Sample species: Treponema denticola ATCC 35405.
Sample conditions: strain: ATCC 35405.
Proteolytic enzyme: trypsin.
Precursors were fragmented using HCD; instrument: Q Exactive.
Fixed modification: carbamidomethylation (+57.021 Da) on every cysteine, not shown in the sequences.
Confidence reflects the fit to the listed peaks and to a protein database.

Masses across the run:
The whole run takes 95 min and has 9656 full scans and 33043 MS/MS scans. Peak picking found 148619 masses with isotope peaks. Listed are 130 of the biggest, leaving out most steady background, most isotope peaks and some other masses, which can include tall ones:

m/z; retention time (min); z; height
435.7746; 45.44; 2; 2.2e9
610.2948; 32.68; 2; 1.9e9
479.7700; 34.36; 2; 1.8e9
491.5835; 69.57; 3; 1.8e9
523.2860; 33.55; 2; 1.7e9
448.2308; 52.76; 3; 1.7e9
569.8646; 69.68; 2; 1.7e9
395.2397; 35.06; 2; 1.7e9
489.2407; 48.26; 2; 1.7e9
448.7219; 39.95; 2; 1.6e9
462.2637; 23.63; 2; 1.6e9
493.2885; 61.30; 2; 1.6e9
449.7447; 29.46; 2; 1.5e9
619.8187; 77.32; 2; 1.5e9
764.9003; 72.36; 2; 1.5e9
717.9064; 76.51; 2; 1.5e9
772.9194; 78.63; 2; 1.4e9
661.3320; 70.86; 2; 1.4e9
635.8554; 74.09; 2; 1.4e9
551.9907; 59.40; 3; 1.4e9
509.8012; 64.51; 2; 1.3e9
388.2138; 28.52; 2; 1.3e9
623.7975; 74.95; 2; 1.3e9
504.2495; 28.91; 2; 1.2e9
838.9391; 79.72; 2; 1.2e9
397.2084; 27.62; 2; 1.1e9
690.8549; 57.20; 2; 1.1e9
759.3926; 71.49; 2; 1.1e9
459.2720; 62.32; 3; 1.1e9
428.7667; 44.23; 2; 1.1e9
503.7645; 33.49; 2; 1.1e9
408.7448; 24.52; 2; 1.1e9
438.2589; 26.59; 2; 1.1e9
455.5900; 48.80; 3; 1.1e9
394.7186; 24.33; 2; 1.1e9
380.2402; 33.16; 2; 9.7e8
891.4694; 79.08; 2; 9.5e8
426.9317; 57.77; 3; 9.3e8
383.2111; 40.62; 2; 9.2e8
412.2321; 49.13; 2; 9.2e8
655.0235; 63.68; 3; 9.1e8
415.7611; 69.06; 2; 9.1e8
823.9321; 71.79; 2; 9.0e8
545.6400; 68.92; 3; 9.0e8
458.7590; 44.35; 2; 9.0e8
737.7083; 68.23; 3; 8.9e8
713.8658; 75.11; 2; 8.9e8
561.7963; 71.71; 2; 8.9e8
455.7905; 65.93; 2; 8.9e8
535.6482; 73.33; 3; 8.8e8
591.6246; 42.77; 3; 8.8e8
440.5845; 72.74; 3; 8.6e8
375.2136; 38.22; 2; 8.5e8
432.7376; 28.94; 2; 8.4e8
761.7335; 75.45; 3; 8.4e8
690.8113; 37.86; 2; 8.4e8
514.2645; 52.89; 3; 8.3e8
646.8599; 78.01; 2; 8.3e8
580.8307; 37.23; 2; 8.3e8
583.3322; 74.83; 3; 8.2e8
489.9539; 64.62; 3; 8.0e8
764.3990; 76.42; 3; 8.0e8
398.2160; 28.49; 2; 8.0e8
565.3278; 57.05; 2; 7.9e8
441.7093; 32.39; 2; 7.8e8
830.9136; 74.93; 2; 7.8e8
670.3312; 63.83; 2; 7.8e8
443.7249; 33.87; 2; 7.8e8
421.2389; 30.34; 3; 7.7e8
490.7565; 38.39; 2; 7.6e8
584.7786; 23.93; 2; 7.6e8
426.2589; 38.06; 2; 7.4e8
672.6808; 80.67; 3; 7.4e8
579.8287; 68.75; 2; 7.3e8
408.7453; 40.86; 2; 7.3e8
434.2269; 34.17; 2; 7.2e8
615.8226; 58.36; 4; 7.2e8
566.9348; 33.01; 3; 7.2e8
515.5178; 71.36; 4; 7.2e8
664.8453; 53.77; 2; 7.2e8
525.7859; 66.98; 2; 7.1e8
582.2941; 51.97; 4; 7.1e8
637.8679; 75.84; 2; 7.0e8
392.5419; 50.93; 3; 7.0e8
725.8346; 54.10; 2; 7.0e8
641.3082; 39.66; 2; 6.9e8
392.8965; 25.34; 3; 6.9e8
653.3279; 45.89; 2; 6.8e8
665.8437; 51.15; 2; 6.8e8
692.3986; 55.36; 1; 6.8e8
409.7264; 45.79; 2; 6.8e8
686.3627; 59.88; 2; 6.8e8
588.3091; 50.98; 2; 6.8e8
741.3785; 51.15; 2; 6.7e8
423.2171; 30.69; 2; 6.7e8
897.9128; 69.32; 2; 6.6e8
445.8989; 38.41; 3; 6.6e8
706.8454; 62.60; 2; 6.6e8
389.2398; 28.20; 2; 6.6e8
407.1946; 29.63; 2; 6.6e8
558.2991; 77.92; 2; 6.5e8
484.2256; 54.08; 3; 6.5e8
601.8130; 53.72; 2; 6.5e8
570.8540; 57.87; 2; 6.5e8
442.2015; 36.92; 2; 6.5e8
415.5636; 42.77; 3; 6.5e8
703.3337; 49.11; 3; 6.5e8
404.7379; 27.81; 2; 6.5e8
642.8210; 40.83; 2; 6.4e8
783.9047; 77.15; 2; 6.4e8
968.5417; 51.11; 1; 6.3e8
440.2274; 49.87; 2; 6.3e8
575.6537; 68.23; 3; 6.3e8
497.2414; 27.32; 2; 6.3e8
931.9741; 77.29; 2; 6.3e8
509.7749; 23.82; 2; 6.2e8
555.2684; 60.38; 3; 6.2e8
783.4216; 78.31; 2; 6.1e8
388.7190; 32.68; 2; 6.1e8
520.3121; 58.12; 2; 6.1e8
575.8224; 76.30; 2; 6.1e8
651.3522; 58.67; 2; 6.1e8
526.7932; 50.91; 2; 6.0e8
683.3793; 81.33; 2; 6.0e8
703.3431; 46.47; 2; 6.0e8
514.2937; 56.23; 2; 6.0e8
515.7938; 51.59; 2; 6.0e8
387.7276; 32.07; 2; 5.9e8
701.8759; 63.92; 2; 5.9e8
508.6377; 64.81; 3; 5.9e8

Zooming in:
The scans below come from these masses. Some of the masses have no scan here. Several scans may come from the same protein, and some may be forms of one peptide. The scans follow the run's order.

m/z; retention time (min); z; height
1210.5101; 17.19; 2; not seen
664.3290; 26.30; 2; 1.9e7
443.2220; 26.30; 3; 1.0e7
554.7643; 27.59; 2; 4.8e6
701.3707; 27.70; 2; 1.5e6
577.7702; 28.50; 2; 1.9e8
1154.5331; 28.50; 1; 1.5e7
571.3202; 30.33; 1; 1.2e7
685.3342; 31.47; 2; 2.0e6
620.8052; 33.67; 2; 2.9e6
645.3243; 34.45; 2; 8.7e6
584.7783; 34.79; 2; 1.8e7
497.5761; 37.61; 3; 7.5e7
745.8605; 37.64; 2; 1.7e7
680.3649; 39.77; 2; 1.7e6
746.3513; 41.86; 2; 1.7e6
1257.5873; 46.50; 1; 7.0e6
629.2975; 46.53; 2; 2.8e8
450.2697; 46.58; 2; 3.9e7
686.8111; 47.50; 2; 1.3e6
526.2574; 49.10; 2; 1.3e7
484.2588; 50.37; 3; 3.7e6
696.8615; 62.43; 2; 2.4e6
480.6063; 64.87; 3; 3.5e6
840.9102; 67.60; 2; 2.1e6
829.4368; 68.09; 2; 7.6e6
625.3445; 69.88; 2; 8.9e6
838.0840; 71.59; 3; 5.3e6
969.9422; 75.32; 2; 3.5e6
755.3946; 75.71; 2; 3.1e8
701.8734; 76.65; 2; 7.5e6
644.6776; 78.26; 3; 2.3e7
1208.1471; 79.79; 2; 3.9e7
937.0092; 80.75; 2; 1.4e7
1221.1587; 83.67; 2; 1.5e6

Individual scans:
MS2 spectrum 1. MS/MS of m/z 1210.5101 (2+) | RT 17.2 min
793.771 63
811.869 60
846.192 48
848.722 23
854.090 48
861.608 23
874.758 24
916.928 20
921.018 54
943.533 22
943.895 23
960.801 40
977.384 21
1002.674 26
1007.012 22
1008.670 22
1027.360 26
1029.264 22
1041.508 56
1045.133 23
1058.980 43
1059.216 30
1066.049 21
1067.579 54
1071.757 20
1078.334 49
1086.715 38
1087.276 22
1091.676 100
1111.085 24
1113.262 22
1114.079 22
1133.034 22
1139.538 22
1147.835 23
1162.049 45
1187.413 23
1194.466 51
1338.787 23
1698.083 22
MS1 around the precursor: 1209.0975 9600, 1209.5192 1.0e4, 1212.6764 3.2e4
ID: none found

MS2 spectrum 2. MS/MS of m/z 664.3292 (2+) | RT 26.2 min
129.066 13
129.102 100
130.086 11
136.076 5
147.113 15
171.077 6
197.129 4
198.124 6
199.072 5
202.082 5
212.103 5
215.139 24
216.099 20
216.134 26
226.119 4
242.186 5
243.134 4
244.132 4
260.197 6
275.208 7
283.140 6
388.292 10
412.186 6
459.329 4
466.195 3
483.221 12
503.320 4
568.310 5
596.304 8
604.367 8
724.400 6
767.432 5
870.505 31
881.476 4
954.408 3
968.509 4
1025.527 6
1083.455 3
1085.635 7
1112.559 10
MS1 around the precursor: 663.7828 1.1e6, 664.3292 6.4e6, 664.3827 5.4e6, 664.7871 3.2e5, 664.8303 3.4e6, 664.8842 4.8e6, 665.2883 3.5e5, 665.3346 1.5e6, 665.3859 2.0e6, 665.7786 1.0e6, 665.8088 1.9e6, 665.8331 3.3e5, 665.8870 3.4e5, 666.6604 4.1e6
ID: TNSGSNYTDKLK
Probability: 0.99
Protein: Galactose/glucose-binding lipoprotein (mglB, Q73KK1)
Ions assigned: y(1) = 147.113, y(2) = 260.197, y(3) = 388.292, y(4) = 503.320, y(5) = 604.367, y(6) = 767.432, y(7) = 881.476, y(8) = 968.509, y(9) = 1025.527, y(10) = 1112.559, b(2) = 216.099, y(1)-H2O = 129.102, y(1)-NH3 = 130.086, y(2)-H2O = 242.186, b(2)-NH3 = 199.072, int SNYT = 466.195, Y immonium = 136.076

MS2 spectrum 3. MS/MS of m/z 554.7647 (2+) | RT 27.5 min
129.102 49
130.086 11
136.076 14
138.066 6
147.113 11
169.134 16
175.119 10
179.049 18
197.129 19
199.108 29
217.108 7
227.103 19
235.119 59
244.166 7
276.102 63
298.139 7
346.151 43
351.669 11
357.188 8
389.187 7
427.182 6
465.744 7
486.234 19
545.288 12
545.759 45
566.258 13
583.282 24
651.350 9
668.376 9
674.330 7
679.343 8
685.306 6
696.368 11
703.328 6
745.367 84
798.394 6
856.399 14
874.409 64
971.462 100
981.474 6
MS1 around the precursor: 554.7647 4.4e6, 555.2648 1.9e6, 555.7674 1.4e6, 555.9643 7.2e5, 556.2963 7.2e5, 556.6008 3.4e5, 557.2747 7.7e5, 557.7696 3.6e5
ID: none found

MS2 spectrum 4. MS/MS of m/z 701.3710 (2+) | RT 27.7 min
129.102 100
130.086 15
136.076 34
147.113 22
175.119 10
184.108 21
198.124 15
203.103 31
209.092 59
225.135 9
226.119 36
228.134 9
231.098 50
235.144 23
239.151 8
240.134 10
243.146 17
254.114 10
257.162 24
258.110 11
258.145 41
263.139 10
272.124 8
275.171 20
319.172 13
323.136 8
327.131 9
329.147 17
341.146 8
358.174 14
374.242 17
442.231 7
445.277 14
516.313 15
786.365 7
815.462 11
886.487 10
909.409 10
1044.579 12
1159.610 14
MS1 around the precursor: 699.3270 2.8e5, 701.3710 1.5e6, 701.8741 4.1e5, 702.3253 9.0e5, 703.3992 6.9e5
ID: NKDGTAIGEAAVQK
Probability: 0.99
Protein: Cobalt-precorrin-5B C(1)-methyltransferase (cbiD, P61987)
Ions assigned: y(1) = 147.113, y(2) = 275.171, y(3) = 374.242, y(4) = 445.277, y(5) = 516.313, y(8) = 815.462, y(9) = 886.487, y(11) = 1044.579, y(12) = 1159.610, b(2) = 243.146, b(3) = 358.174, y(1)-H2O = 129.102, y(1)-NH3 = 130.086, y(2)-H2O = 257.162, y(2)-NH3 = 258.145, b(2)-H2O = 225.135, b(2)-NH3 = 226.119, b(3)-NH3 = 341.146, int EAA-H2O = 254.114, int GEA = 258.110, int EAA = 272.124, int GEAA = 329.147

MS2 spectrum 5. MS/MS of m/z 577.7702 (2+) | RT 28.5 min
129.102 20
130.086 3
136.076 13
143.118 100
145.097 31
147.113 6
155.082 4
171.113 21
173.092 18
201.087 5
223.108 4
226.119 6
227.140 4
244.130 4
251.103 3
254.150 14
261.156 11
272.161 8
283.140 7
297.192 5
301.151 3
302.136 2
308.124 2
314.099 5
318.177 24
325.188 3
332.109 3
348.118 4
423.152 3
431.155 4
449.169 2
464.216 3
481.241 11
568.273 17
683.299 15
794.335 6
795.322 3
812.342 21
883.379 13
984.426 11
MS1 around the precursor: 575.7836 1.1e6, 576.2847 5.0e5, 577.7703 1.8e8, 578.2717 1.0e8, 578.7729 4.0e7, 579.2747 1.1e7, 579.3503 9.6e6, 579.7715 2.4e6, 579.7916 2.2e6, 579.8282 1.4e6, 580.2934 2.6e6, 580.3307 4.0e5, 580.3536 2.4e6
ID: GITAEDSYGNK
Probability: 0.99
Protein: Galactose/glucose-binding lipoprotein (mglB, Q73KK1)
Ions assigned: y(1) = 147.113, y(2) = 261.156, y(3) = 318.177, y(4) = 481.241, y(5) = 568.273, y(6) = 683.299, y(7) = 812.342, y(8) = 883.379, y(9) = 984.426, b(2) = 171.113, b(3) = 272.161, y(1)-H2O = 129.102, y(1)-NH3 = 130.086, y(2)-NH3 = 244.130, y(3)-NH3 = 301.151, y(4)-NH3 = 464.216, y(7)-H2O = 794.335, y(7)-NH3 = 795.322, b(3)-H2O = 254.150, b(4)-H2O = 325.188, a(2) = 143.118, int TA-CO = 145.097, int TA-H2O = 155.082, int TA = 173.092, int AE = 201.087, int SY-CO = 223.108, int SY = 251.103, int TAE = 302.136, int SYG = 308.124, int EDS-H2O = 314.099, int EDS = 332.109, int DSYG = 423.152, Y immonium = 136.076

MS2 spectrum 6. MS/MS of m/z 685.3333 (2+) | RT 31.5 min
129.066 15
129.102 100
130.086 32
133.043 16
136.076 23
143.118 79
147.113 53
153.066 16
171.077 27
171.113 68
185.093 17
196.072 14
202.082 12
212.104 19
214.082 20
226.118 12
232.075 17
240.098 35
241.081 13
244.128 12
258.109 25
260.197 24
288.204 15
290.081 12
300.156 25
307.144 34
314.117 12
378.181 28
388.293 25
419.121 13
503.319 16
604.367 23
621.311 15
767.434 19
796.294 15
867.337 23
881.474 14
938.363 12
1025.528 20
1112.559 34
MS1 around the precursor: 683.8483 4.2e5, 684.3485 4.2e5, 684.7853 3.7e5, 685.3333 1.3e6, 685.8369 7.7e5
Against scan 2, this peptide measures about 42.01 Da heavier. Shared peaks include that scan's y(2), y(3), y(4), y(5), y(6), y(7), y(9) and y(10). Shifted by that mass: that scan's b(2) to 258.109.
ID: (ac)-TNSGSNYTDKLK
Probability: 0.90
Protein: Galactose/glucose-binding lipoprotein (mglB, Q73KK1)
Ions assigned: y(1) = 147.113, y(2) = 260.197, y(3) = 388.293, y(4) = 503.319, y(5) = 604.367, y(6) = 767.434, y(7) = 881.474, y(9) = 1025.528, y(10) = 1112.559, b(2) = 258.109, y(1)-H2O = 129.102, y(1)-NH3 = 130.086, b(2)-H2O = 240.098, b(2)-NH3 = 241.081, Y immonium = 136.076

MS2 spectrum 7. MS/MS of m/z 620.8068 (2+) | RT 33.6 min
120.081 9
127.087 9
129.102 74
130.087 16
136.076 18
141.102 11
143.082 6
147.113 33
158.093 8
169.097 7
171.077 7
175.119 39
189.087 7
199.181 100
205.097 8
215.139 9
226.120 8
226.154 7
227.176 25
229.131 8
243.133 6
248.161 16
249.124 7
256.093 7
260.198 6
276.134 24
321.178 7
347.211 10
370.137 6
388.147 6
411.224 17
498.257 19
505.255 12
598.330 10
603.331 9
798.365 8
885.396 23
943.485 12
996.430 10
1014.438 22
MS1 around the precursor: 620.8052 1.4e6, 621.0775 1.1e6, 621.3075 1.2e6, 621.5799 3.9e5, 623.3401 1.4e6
ID: LLESGNESYTK
Probability: 0.99
Protein: Transcription-repair-coupling factor (mfd, Q73N68)
Ions assigned: y(1) = 147.113, y(2) = 248.161, y(3) = 411.224, y(4) = 498.257, y(7) = 798.365, y(8) = 885.396, y(9) = 1014.438, b(2) = 227.176, y(1)-H2O = 129.102, y(1)-NH3 = 130.087, y(9)-H2O = 996.430, a(2) = 199.181, int LE-CO = 215.139, int LE = 243.133, int ESGN = 388.147, Y immonium = 136.076

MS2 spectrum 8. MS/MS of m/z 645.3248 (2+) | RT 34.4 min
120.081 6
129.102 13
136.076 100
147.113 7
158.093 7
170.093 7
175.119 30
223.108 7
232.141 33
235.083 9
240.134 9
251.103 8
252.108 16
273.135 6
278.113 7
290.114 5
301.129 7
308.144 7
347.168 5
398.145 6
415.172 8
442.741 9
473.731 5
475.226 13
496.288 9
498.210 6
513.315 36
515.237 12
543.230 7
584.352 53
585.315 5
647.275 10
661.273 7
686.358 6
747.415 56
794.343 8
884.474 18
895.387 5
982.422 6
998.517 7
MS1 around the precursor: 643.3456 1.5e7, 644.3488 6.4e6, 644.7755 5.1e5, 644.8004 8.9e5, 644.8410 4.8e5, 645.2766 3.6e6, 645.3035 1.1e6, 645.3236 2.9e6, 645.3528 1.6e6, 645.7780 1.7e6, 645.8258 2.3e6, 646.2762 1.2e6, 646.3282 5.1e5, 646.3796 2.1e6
ID: not identified

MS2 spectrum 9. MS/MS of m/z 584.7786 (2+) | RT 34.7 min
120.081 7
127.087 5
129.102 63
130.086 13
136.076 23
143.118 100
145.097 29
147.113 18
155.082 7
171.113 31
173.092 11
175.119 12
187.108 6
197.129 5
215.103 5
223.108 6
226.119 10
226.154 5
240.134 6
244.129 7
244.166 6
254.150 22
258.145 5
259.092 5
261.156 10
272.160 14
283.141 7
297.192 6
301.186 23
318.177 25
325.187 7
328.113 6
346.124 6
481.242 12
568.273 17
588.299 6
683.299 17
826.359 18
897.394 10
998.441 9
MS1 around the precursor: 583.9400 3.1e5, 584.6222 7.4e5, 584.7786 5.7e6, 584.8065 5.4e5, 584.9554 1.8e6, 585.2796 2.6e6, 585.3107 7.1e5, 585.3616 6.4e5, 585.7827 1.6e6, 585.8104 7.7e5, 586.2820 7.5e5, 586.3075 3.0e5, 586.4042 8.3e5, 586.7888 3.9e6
Against scan 5, this peptide measures about 14.02 Da heavier. The peaks in common include that scan's b(2), b(3), y(1), y(2), y(3), y(4), y(5) and y(6). Moved by the same mass: that scan's y(7) to 826.359, y(8) to 897.394, y(9) to 998.441.
ID: GITAE(me)DSYGNK
Probability: 0.90
Protein: Galactose/glucose-binding lipoprotein (mglB, Q73KK1)
Ions assigned: y(1) = 147.113, y(2) = 261.156, y(3) = 318.177, y(4) = 481.242, y(5) = 568.273, y(6) = 683.299, y(7) = 826.359, y(8) = 897.394, y(9) = 998.441, b(2) = 171.113, b(3) = 272.160, y(1)-H2O = 129.102, y(1)-NH3 = 130.086, y(2)-NH3 = 244.129, b(3)-H2O = 254.150, b(4)-H2O = 325.187, a(2) = 143.118, a(3) = 244.166, int TA-CO = 145.097, int TA-H2O = 155.082, int TA = 173.092, int AE(me)-CO = 187.108, int AE(me) = 215.103, int E(me)D = 259.092, int E(me)DS-H2O = 328.113, int E(me)DS = 346.124, Y immonium = 136.076

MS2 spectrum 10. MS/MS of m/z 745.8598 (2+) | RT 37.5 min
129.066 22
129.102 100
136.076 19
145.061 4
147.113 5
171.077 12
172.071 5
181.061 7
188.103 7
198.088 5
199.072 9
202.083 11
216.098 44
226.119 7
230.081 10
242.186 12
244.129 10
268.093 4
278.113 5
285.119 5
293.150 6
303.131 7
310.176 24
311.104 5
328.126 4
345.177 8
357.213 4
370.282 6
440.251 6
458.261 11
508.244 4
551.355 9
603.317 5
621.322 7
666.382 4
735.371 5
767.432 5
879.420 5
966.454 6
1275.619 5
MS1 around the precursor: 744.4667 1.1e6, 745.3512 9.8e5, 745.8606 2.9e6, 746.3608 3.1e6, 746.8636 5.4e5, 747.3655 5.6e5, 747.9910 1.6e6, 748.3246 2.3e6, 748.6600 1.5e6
Relative to scan 2, the neutral mass is about 163.06 Da heavier. The peaks in common include that scan's b(2). Moved by the same mass: that scan's y(1) to 310.176 (y(2) here), y(3) to 551.355 (y(4) here), y(4) to 666.382 (y(5) here), y(5) to 767.432 (y(6) here), y(10) to 1275.619 (y(11) here).
ID: TNSGSNYTDKLKY
Probability: 0.99
Protein: Galactose/glucose-binding lipoprotein (mglB, Q73KK1)
Ions assigned: y(2) = 310.176, y(4) = 551.355, y(5) = 666.382, y(6) = 767.432, y(11) = 1275.619, b(2) = 216.098, b(3) = 303.131, y(2)-NH3 = 293.150, b(2)-H2O = 198.088, b(2)-NH3 = 199.072, b(3)-H2O = 285.119, a(2) = 188.103, int TDK = 345.177, int DKL = 357.213, int KLK = 370.282, int TDKL = 458.261, int YTDK = 508.244, Y immonium = 136.076

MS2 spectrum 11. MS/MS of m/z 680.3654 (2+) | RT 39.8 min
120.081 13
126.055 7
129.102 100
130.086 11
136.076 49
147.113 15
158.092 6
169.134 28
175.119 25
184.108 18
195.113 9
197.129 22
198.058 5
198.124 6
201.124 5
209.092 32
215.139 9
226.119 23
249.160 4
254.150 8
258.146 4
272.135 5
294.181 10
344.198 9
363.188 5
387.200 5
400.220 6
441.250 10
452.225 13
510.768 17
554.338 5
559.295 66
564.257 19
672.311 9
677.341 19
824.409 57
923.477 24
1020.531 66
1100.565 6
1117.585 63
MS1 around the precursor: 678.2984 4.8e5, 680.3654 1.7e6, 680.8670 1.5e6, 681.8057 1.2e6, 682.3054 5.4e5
ID: NKPPVFITCQR
Probability: 0.99
Protein: Transcription-repair-coupling factor (mfd, Q73N68)
Ions assigned: y(1) = 175.119, y(4) = 564.257, y(5) = 677.341, y(6) = 824.409, y(7) = 923.477, y(8) = 1020.531, y(8) 2+ = 510.768, y(9) = 1117.585, y(9) 2+ = 559.295, y(1)-NH3 = 158.092, y(9)-NH3 = 1100.565, b(2)-NH3 = 226.119, int PV-CO = 169.134, int PP = 195.113, int PV = 197.129, int IT = 215.139, int PPV = 294.181, int PVF = 344.198, int PPVF = 441.250, int PPVFI = 554.338, F immonium = 120.081

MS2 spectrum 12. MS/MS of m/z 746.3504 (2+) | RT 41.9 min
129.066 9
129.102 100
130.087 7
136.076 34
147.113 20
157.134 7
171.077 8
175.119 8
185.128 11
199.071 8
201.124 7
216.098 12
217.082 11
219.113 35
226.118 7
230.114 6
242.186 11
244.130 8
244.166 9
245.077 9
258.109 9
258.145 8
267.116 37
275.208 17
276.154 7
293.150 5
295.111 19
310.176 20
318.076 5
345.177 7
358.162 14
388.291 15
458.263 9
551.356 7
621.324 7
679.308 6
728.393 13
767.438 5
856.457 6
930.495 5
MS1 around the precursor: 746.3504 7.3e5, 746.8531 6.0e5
ID: TNSGSN(deam)YTDKLKY
Probability: 0.45
Alternative assignments: TN(deam)SGSNYTDKLKY 0.30; anything else 0.25
Protein: Galactose/glucose-binding lipoprotein (mglB, Q73KK1), if the peptide is right
Ions assigned under the best match: y(2) = 310.176, y(4) = 551.356, y(6) = 767.438, y(7) = 930.495, b(2) = 216.098, y(2)-NH3 = 293.150, b(2)-NH3 = 199.071, Y immonium = 136.076

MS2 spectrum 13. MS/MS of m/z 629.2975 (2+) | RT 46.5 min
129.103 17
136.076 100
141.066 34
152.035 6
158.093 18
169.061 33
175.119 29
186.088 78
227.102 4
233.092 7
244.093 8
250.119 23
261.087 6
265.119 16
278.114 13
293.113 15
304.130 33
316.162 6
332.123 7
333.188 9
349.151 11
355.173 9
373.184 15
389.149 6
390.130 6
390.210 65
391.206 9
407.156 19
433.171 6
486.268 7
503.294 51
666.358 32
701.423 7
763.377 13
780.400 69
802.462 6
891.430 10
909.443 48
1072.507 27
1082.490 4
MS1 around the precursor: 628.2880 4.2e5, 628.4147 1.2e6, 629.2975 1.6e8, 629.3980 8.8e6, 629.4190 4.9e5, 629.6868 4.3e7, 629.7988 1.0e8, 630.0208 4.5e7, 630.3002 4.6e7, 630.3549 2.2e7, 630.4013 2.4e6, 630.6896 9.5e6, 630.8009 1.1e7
ID: ANYENYLGGTR
Probability: 0.99
Protein: Galactose/glucose-binding lipoprotein (mglB, Q73KK1)
Ions assigned: y(1) = 175.119, y(3) = 333.188, y(4) = 390.210, y(5) = 503.294, y(6) = 666.358, y(7) = 780.400, y(8) = 909.443, y(9) = 1072.507, b(2) = 186.088, b(3) = 349.151, y(3)-NH3 = 316.162, y(4)-NH3 = 373.184, y(5)-NH3 = 486.268, y(7)-NH3 = 763.377, y(8)-H2O = 891.430, b(2)-NH3 = 169.061, b(3)-NH3 = 332.123, a(2) = 158.093, int EN = 244.093, int NY-CO = 250.119, int YE-CO = 265.119, int NY = 278.114, int YE = 293.113, int NYE-H2O = 389.149, int NYE = 407.156, Y immonium = 136.076

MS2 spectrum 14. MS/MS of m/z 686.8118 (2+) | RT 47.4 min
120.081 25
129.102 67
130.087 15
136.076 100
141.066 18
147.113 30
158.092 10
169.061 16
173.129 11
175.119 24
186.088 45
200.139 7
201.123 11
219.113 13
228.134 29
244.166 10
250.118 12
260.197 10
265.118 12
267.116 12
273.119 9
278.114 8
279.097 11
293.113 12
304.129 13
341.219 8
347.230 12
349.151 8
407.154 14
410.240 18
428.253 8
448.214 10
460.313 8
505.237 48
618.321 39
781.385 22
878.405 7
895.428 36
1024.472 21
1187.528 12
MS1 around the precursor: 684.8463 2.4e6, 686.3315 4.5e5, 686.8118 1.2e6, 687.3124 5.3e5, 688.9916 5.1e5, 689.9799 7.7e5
Relative to scan 13, this peptide measures about 115.03 Da heavier. Recurring here: scan 13's b(2) and b(3). Shifted by that mass: that scan's y(3) to 448.214 (y(4) here), y(4) to 505.237 (y(5) here), y(5) to 618.321 (y(6) here), y(6) to 781.385 (y(7) here), y(7) to 895.428 (y(8) here).
ID: ANYENYLGGTRD
Probability: 0.99
Protein: Galactose/glucose-binding lipoprotein (mglB, Q73KK1)
Ions assigned: y(4) = 448.214, y(5) = 505.237, y(6) = 618.321, y(7) = 781.385, y(8) = 895.428, y(9) = 1024.472, y(10) = 1187.528, b(2) = 186.088, b(3) = 349.151, y(2)-NH3 = 273.119, y(8)-NH3 = 878.405, b(2)-NH3 = 169.061, a(2) = 158.092, int LGG = 228.134, int NY-CO = 250.118, int YE-CO = 265.118, int NY = 278.114, int YE = 293.113, int NYE = 407.154, Y immonium = 136.076

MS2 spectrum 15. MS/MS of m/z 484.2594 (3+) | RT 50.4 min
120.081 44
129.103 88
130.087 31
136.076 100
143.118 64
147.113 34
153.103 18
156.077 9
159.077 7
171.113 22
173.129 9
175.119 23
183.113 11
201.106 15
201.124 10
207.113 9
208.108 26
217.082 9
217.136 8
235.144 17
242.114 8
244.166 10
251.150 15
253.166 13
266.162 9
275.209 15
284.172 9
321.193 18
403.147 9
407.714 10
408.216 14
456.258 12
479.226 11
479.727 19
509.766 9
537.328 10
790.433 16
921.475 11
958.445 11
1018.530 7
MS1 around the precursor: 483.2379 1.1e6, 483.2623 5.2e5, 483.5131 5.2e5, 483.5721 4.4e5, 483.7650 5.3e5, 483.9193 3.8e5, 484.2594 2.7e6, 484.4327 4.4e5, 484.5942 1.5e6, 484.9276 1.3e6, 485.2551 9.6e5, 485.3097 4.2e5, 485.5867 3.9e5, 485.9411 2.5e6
ID: GIVYPMSEDAIKK
Probability: 0.99
Protein: Cobalt-precorrin-5B C(1)-methyltransferase (cbiD, P61987)
Ions assigned: y(1) = 147.113, y(2) = 275.209, y(7) = 790.433, y(8) = 921.475, y(9) = 1018.530, y(9) 2+ = 509.766, b(2) = 171.113, y(1)-H2O = 129.103, y(1)-NH3 = 130.087, b(2)-H2O = 153.103, a(2) = 143.118, int SE = 217.082, int SEDA = 403.147, Y immonium = 136.076

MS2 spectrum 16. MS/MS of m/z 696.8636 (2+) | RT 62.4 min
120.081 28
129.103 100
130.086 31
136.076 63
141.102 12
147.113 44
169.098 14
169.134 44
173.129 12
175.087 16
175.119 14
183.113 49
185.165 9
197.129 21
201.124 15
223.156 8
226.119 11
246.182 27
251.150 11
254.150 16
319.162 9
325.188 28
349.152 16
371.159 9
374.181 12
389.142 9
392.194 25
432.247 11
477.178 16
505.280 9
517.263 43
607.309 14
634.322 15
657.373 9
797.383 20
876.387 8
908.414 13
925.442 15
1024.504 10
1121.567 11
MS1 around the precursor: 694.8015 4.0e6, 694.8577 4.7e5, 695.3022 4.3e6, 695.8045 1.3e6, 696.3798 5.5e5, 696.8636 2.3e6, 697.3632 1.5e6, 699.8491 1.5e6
ID: ISAPVQYW(ox)ADVK
Probability: 0.90
Protein: Galactose/glucose-binding lipoprotein (mglB, Q73KK1)
Ions assigned: y(1) = 147.113, y(2) = 246.182, y(4) = 432.247, y(5) = 634.322, y(6) = 797.383, y(7) = 925.442, y(8) = 1024.504, y(9) = 1121.567, b(2) = 201.124, y(1)-H2O = 129.103, y(1)-NH3 = 130.086, y(7)-NH3 = 908.414, b(2)-H2O = 183.113, b(3)-H2O = 254.150, a(2) = 173.129, int AP-CO = 141.102, int AP = 169.098, int PV-CO = 169.134, int PV = 197.129, int PVQ = 325.188, Y immonium = 136.076

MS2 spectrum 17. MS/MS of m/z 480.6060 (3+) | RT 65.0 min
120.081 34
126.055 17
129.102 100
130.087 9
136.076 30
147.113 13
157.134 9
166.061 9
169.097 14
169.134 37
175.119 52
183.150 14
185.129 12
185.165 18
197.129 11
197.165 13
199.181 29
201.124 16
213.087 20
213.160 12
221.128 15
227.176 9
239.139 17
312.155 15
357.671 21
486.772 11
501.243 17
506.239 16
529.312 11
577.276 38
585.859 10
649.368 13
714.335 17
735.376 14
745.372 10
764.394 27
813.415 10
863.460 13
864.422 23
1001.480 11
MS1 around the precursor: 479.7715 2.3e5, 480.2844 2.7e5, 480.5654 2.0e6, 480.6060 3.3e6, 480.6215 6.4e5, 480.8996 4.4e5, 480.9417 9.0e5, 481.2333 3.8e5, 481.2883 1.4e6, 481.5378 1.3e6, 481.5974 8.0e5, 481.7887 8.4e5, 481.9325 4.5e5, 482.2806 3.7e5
ID: ILVIHENEIFGR
Probability: 0.90
Protein: Transcription-repair-coupling factor (mfd, Q73N68)
Ions assigned: y(1) = 175.119, y(6) = 735.376, y(7) = 864.422, y(8) = 1001.480, y(8) 2+ = 501.243, b(2) = 227.176, a(2) = 199.181, F immonium = 120.081

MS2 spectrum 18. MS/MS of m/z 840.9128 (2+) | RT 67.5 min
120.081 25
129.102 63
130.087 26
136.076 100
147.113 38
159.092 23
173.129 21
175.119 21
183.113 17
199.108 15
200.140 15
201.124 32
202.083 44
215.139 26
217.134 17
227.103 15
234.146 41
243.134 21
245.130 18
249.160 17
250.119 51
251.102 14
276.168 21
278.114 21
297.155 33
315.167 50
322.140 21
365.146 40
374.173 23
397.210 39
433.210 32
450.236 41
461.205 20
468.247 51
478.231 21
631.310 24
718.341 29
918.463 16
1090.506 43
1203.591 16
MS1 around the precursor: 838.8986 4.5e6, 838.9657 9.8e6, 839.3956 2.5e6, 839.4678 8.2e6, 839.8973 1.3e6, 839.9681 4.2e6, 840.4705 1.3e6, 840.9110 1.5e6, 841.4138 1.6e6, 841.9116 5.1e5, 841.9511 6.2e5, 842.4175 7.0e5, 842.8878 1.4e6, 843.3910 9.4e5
ID: ISNYIGDSLSYAYSK
Probability: 0.99
Protein: Cobalt-precorrin-5B C(1)-methyltransferase (cbiD, P61987)
Ions assigned: y(1) = 147.113, y(2) = 234.146, y(3) = 397.210, y(4) = 468.247, y(5) = 631.310, y(6) = 718.341, y(8) = 918.463, y(10) = 1090.506, y(11) = 1203.591, b(2) = 201.124, b(3) = 315.167, b(4) = 478.231, y(1)-H2O = 129.102, y(1)-NH3 = 130.087, y(4)-H2O = 450.236, b(2)-H2O = 183.113, b(3)-H2O = 297.155, b(4)-NH3 = 461.205, a(2) = 173.129, int SN = 202.083, int NY-CO = 250.119, int SY = 251.102, int NY = 278.114, int SYA = 322.140, int SNY = 365.146, Y immonium = 136.076

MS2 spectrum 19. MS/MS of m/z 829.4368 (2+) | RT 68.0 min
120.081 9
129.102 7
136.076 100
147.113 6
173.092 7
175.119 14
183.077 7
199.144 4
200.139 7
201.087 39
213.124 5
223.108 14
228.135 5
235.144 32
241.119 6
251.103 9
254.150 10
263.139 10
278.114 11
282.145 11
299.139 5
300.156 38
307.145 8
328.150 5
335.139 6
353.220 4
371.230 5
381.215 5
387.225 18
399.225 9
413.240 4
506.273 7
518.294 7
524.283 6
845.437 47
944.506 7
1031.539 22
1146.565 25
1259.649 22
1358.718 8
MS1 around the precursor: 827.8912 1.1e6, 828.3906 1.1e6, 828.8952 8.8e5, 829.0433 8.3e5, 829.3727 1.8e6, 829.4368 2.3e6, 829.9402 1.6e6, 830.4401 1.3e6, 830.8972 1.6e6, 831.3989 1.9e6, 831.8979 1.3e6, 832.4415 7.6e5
ID: EAVVIDSVPTEITER
Probability: 0.99
Protein: Uncharacterized protein (TDE_2026, Q73L39)
Ions assigned: y(1) = 175.119, y(4) = 518.294, y(7) = 845.437, y(8) = 944.506, y(9) = 1031.539, y(10) = 1146.565, y(11) = 1259.649, y(12) = 1358.718, b(2) = 201.087, b(3) = 300.156, b(4) = 399.225, b(2)-H2O = 183.077, b(3)-H2O = 282.145, b(4)-H2O = 381.215, a(2) = 173.092, a(4) = 371.230, int VV = 199.144, int PTE = 328.150

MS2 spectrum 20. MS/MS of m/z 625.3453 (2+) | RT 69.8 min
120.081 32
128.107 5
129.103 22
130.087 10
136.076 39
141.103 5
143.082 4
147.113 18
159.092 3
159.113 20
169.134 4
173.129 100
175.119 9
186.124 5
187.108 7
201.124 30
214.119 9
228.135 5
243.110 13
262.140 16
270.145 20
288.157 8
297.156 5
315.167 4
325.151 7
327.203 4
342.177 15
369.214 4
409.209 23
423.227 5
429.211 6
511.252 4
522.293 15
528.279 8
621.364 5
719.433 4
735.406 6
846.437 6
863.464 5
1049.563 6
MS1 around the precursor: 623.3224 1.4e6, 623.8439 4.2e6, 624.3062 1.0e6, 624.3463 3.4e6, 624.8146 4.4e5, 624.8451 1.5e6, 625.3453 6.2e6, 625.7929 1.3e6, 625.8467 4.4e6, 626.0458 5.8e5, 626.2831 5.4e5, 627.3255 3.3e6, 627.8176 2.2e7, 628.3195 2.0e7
ID: SLSVQNVIFDK
Probability: 0.99
Protein: Lipoprotein (TDE_2414, Q73JK4)
Ions assigned: y(1) = 147.113, y(2) = 262.140, y(3) = 409.209, y(4) = 522.293, y(5) = 621.364, y(6) = 735.406, y(7) = 863.464, y(9) = 1049.563, b(2) = 201.124, b(3) = 288.157, y(1)-H2O = 129.103, y(1)-NH3 = 130.087, y(7)-NH3 = 846.437, y(7)-H2O 2+ = 423.227, b(3)-H2O = 270.145, b(4)-H2O = 369.214, a(2) = 173.129, int SV-CO = 159.113, int NV-CO = 186.124, int SV = 187.108, int NV = 214.119, int VQ = 228.135, int QN = 243.110, int SVQ-H2O = 297.156, int SVQ = 315.167, int NVI = 327.203, int VQN = 342.177, int SVQN = 429.211, F immonium = 120.081

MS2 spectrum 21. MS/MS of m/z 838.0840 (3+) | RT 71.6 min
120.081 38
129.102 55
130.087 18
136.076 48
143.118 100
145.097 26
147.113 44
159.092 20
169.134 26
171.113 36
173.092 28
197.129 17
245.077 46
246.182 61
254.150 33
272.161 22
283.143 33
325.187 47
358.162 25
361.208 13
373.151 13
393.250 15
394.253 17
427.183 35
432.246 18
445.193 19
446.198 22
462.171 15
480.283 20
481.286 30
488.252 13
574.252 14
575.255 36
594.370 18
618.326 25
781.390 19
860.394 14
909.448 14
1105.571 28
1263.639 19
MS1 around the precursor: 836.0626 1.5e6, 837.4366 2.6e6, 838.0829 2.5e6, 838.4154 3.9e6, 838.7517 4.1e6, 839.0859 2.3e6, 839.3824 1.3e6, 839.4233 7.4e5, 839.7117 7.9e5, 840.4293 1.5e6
Compared with scan 5, the neutral mass is about 1357.70 Da heavier. The peaks in common include scan 5's b(2), b(3) and y(1).
ID: GITAEDSYGNKISAPVQYWADVK
Probability: 0.99
Protein: Galactose/glucose-binding lipoprotein (mglB, Q73KK1)
Ions assigned: y(1) = 147.113, y(2) = 246.182, y(3) = 361.208, y(4) = 432.246, y(5) = 618.326, y(6) = 781.390, y(7) = 909.448, y(9) = 1105.571, y(11) = 1263.639, b(2) = 171.113, b(3) = 272.161, y(1)-H2O = 129.102, y(1)-NH3 = 130.087, b(3)-H2O = 254.150, b(4)-H2O = 325.187, a(2) = 143.118, int TA-CO = 145.097, int PV-CO = 169.134, int TA = 173.092, int PV = 197.129, int ED = 245.077, int WAD = 373.151, int PVQY = 488.252, Y immonium = 136.076, W immonium = 159.092

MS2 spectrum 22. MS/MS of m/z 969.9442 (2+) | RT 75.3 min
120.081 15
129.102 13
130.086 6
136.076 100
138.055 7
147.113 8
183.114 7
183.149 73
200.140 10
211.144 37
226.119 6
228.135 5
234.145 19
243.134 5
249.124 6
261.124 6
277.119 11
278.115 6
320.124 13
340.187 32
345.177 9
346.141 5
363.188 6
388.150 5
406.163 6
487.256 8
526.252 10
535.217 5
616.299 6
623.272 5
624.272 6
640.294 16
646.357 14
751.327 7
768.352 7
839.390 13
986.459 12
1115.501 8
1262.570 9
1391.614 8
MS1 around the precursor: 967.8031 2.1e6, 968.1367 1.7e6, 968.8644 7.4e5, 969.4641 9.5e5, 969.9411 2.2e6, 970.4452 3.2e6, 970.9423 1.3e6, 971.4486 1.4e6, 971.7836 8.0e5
ID: SSYPIEFEFAQNYESK
Probability: 0.99
Protein: Lipoprotein (TDE_2414, Q73JK4)
Ions assigned: y(1) = 147.113, y(2) = 234.145, y(3) = 363.188, y(4) = 526.252, y(5) = 640.294, y(6) = 768.352, y(7) = 839.390, y(8) = 986.459, y(9) = 1115.501, y(10) = 1262.570, y(11) = 1391.614, y(1)-H2O = 129.102, y(1)-NH3 = 130.086, y(3)-H2O = 345.177, y(5)-NH3 = 623.272, y(6)-NH3 = 751.327, b(3)-H2O = 320.124, int PI-CO = 183.149, int PI = 211.144, int IE = 243.134, int EF-CO = 249.124, int YP = 261.124, int EF = 277.119, int NY = 278.115, int PIE = 340.187, int EFE-H2O = 388.150, int EFE = 406.163, int PIEF = 487.256, int QNYE = 535.217, int PIEFE = 616.299, F immonium = 120.081, Y immonium = 136.076

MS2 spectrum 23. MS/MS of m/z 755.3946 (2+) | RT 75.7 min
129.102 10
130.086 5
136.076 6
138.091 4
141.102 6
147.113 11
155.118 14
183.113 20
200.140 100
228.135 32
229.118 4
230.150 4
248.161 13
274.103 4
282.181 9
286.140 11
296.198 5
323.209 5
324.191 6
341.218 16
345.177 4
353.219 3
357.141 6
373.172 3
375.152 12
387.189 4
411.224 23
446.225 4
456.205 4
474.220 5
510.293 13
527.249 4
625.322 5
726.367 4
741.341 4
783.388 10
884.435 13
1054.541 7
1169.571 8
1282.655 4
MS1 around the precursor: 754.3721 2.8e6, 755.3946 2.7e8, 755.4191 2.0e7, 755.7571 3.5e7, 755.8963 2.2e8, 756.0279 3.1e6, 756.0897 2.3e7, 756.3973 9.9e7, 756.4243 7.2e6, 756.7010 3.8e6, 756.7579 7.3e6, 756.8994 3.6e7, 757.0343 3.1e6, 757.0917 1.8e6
ID: NLLDGLTGTDVYTK
Probability: 0.99
Protein: Galactose/glucose-binding lipoprotein (mglB, Q73KK1)
Ions assigned: y(1) = 147.113, y(2) = 248.161, y(3) = 411.224, y(4) = 510.293, y(5) = 625.322, y(6) = 726.367, y(7) = 783.388, y(8) = 884.435, y(10) = 1054.541, y(11) = 1169.571, y(12) = 1282.655, b(2) = 228.135, b(3) = 341.218, y(1)-H2O = 129.102, y(1)-NH3 = 130.086, y(2)-H2O = 230.150, b(3)-H2O = 323.209, b(3)-NH3 = 324.191, a(2) = 200.140, int LD = 229.118, int GTD = 274.103, int LDG = 286.140, int GTDV = 373.172, int TGTD = 375.152, int DGLT = 387.189, Y immonium = 136.076

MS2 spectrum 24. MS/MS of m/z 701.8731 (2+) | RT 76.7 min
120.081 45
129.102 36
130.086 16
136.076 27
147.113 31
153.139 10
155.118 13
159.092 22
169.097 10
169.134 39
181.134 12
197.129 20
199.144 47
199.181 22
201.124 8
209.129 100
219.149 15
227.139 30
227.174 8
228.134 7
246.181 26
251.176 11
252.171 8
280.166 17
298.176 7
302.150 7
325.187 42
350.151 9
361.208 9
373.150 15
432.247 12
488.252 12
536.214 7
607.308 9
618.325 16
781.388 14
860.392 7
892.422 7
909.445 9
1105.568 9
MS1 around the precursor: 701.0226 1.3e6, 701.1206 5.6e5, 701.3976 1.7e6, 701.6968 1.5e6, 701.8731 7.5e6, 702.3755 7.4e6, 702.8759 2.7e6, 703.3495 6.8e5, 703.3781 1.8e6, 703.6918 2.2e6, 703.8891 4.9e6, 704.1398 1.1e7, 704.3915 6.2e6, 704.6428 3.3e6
Against scan 16, this peptide measures about 10.02 Da heavier. The peaks in common include that scan's y(1), y(2) and y(4).
ID: (+26)-ISAPVQYWADVK
Probability: 0.85
Alternative assignments: anything else 0.15
Protein: Galactose/glucose-binding lipoprotein (mglB, Q73KK1)
Ions assigned: y(1) = 147.113, y(2) = 246.181, y(3) = 361.208, y(4) = 432.247, y(5) = 618.325, y(6) = 781.388, y(7) = 909.445, y(9) = 1105.568, b(2) = 227.139, b(3) = 298.176, y(1)-H2O = 129.102, y(1)-NH3 = 130.086, y(7)-NH3 = 892.422, b(2)-H2O = 209.129, b(3)-H2O = 280.166, a(2) = 199.144, int AP = 169.097, int PV-CO = 169.134, int PV = 197.129, int VQ = 228.134, int PVQ = 325.187, int YW = 350.151, int WAD = 373.150, int PVQY = 488.252, int YWAD = 536.214, Y immonium = 136.076, W immonium = 159.092

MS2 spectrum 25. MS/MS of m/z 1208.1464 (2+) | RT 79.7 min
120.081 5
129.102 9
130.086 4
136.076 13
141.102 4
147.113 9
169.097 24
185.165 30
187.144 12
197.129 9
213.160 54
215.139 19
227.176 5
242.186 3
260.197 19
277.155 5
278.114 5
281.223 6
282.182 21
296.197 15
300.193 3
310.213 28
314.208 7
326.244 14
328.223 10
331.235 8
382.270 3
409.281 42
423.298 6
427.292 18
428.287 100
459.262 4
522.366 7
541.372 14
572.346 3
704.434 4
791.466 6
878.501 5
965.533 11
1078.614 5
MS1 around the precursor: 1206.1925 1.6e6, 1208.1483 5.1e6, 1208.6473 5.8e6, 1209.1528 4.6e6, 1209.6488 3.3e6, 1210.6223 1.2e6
ID: VLLTIYNSGDNFLSSSYLPALK
Probability: 0.99
Protein: Galactose/glucose-binding lipoprotein (mglB, Q73KK1)
Ions assigned: y(1) = 147.113, y(2) = 260.197, y(3) = 331.235, y(4) = 428.287, y(5) = 541.372, y(6) = 704.434, y(7) = 791.466, y(8) = 878.501, y(9) = 965.533, y(10) = 1078.614, b(2) = 213.160, b(3) = 326.244, b(4) = 427.292, y(1)-H2O = 129.102, y(1)-NH3 = 130.086, y(2)-H2O = 242.186, y(3)-NH3 = 314.208, b(4)-H2O = 409.281, b(5)-H2O = 522.366, a(2) = 185.165, int PA-CO = 141.102, int PA = 169.097, int LT-CO = 187.144, int LT-H2O = 197.129, int LT = 215.139, int LL = 227.176, int IY = 277.155, int YN = 278.114, int LPA = 282.182, int LLT-H2O = 310.213, int LLT = 328.223, F immonium = 120.081, Y immonium = 136.076

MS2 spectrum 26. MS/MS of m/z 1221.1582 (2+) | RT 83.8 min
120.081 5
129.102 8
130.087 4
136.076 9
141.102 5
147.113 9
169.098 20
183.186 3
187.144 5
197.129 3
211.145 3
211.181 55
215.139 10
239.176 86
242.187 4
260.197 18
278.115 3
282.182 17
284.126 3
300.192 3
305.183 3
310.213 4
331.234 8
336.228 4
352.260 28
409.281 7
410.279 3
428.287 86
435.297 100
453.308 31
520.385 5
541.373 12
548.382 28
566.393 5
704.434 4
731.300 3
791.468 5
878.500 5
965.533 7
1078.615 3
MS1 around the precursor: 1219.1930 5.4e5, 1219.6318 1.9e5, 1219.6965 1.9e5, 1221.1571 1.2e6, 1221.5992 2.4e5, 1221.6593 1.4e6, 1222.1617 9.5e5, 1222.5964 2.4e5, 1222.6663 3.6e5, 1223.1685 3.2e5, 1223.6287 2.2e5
Relative to scan 25, the neutral mass is about 26.02 Da heavier. The peaks in common include that scan's y(3), y(4), y(5), y(6), y(7), y(8), y(9) and y(10). Moved by the same mass: scan 25's b(3) to 352.260, b(4) to 453.308.
ID: (+26)-VLLTIYNSGDNFLSSSYLPALK
Probability: 0.90
Protein: Galactose/glucose-binding lipoprotein (mglB, Q73KK1)
Ions assigned: y(1) = 147.113, y(2) = 260.197, y(3) = 331.234, y(4) = 428.287, y(5) = 541.373, y(6) = 704.434, y(7) = 791.468, y(8) = 878.500, y(9) = 965.533, y(10) = 1078.615, b(2) = 239.176, b(3) = 352.260, b(4) = 453.308, b(5) = 566.393, y(1)-H2O = 129.102, y(1)-NH3 = 130.087, y(2)-H2O = 242.187, y(4)-H2O = 410.279, b(4)-H2O = 435.297, b(5)-H2O = 548.382, a(2) = 211.181, int PA-CO = 141.102, int PA = 169.098, int LT-CO = 187.144, int LT-H2O = 197.129, int LP = 211.145, int LT = 215.139, int YN = 278.115, int LPA = 282.182, F immonium = 120.081, Y immonium = 136.076

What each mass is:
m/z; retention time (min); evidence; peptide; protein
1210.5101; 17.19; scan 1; unknown; -
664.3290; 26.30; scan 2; TNSGSNYTDKLK; mglB
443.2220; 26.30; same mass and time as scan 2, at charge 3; TNSGSNYTDKLK; mglB
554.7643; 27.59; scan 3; unknown; -
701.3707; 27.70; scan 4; NKDGTAIGEAAVQK; cbiD
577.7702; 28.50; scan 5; GITAEDSYGNK; mglB
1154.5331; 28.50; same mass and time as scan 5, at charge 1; GITAEDSYGNK; mglB
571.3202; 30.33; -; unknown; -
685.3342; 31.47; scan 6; (ac)-TNSGSNYTDKLK; mglB
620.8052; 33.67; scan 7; LLESGNESYTK; mfd
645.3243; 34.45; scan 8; unknown; -
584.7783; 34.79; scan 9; GITAE(me)DSYGNK; mglB
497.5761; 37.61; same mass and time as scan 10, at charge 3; TNSGSNYTDKLKY; mglB
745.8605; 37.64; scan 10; TNSGSNYTDKLKY; mglB
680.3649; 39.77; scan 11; NKPPVFITCQR; mfd
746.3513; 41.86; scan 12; TNSGSN(deam)YTDKLKY (only a guess); mglB, if the peptide is right
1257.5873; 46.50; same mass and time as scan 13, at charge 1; ANYENYLGGTR; mglB
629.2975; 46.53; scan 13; ANYENYLGGTR; mglB
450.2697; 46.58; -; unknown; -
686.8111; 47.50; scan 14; ANYENYLGGTRD; mglB
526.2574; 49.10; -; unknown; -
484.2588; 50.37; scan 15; GIVYPMSEDAIKK; cbiD
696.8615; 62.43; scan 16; ISAPVQYW(ox)ADVK; mglB
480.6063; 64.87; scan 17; ILVIHENEIFGR; mfd
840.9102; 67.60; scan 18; ISNYIGDSLSYAYSK; cbiD
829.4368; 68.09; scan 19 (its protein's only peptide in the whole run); EAVVIDSVPTEITER; Uncharacterized protein (Q73L39) (rests on one peptide)
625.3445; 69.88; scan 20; SLSVQNVIFDK; Lipoprotein (Q73JK4)
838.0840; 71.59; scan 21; GITAEDSYGNKISAPVQYWADVK; mglB
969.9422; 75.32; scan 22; SSYPIEFEFAQNYESK; Lipoprotein (Q73JK4)
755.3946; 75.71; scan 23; NLLDGLTGTDVYTK; mglB
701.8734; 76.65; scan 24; (+26)-ISAPVQYWADVK; mglB
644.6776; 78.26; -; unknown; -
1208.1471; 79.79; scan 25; VLLTIYNSGDNFLSSSYLPALK; mglB
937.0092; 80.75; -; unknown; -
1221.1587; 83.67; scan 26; (+26)-VLLTIYNSGDNFLSSSYLPALK; mglB

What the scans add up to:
- Scans 2, 5, 6, 9, 10, 13, 14, 16, 21, 23, 24, 25 and 26: 9 peptides of Galactose/glucose-binding lipoprotein (mglB, Q73KK1). These scans cover residues 255-291, 303-314, 327-348 and 391-403 of its 403 residues. Scan 12 may belong here too.
- Scans 4, 15 and 18: 3 peptides of Cobalt-precorrin-5B C(1)-methyltransferase (cbiD, P61987). These scans cover residues 65-78, 183-195 and 239-253 of its 363 residues.
- Scans 7, 11 and 17: 3 peptides of Transcription-repair-coupling factor (mfd, Q73N68). These scans cover residues 113-134 and 459-470 of its 1155 residues.
- Scans 20 and 22: 2 peptides of Lipoprotein (TDE_2414, Q73JK4). These scans cover residues 31-46 and 140-150 of its 199 residues.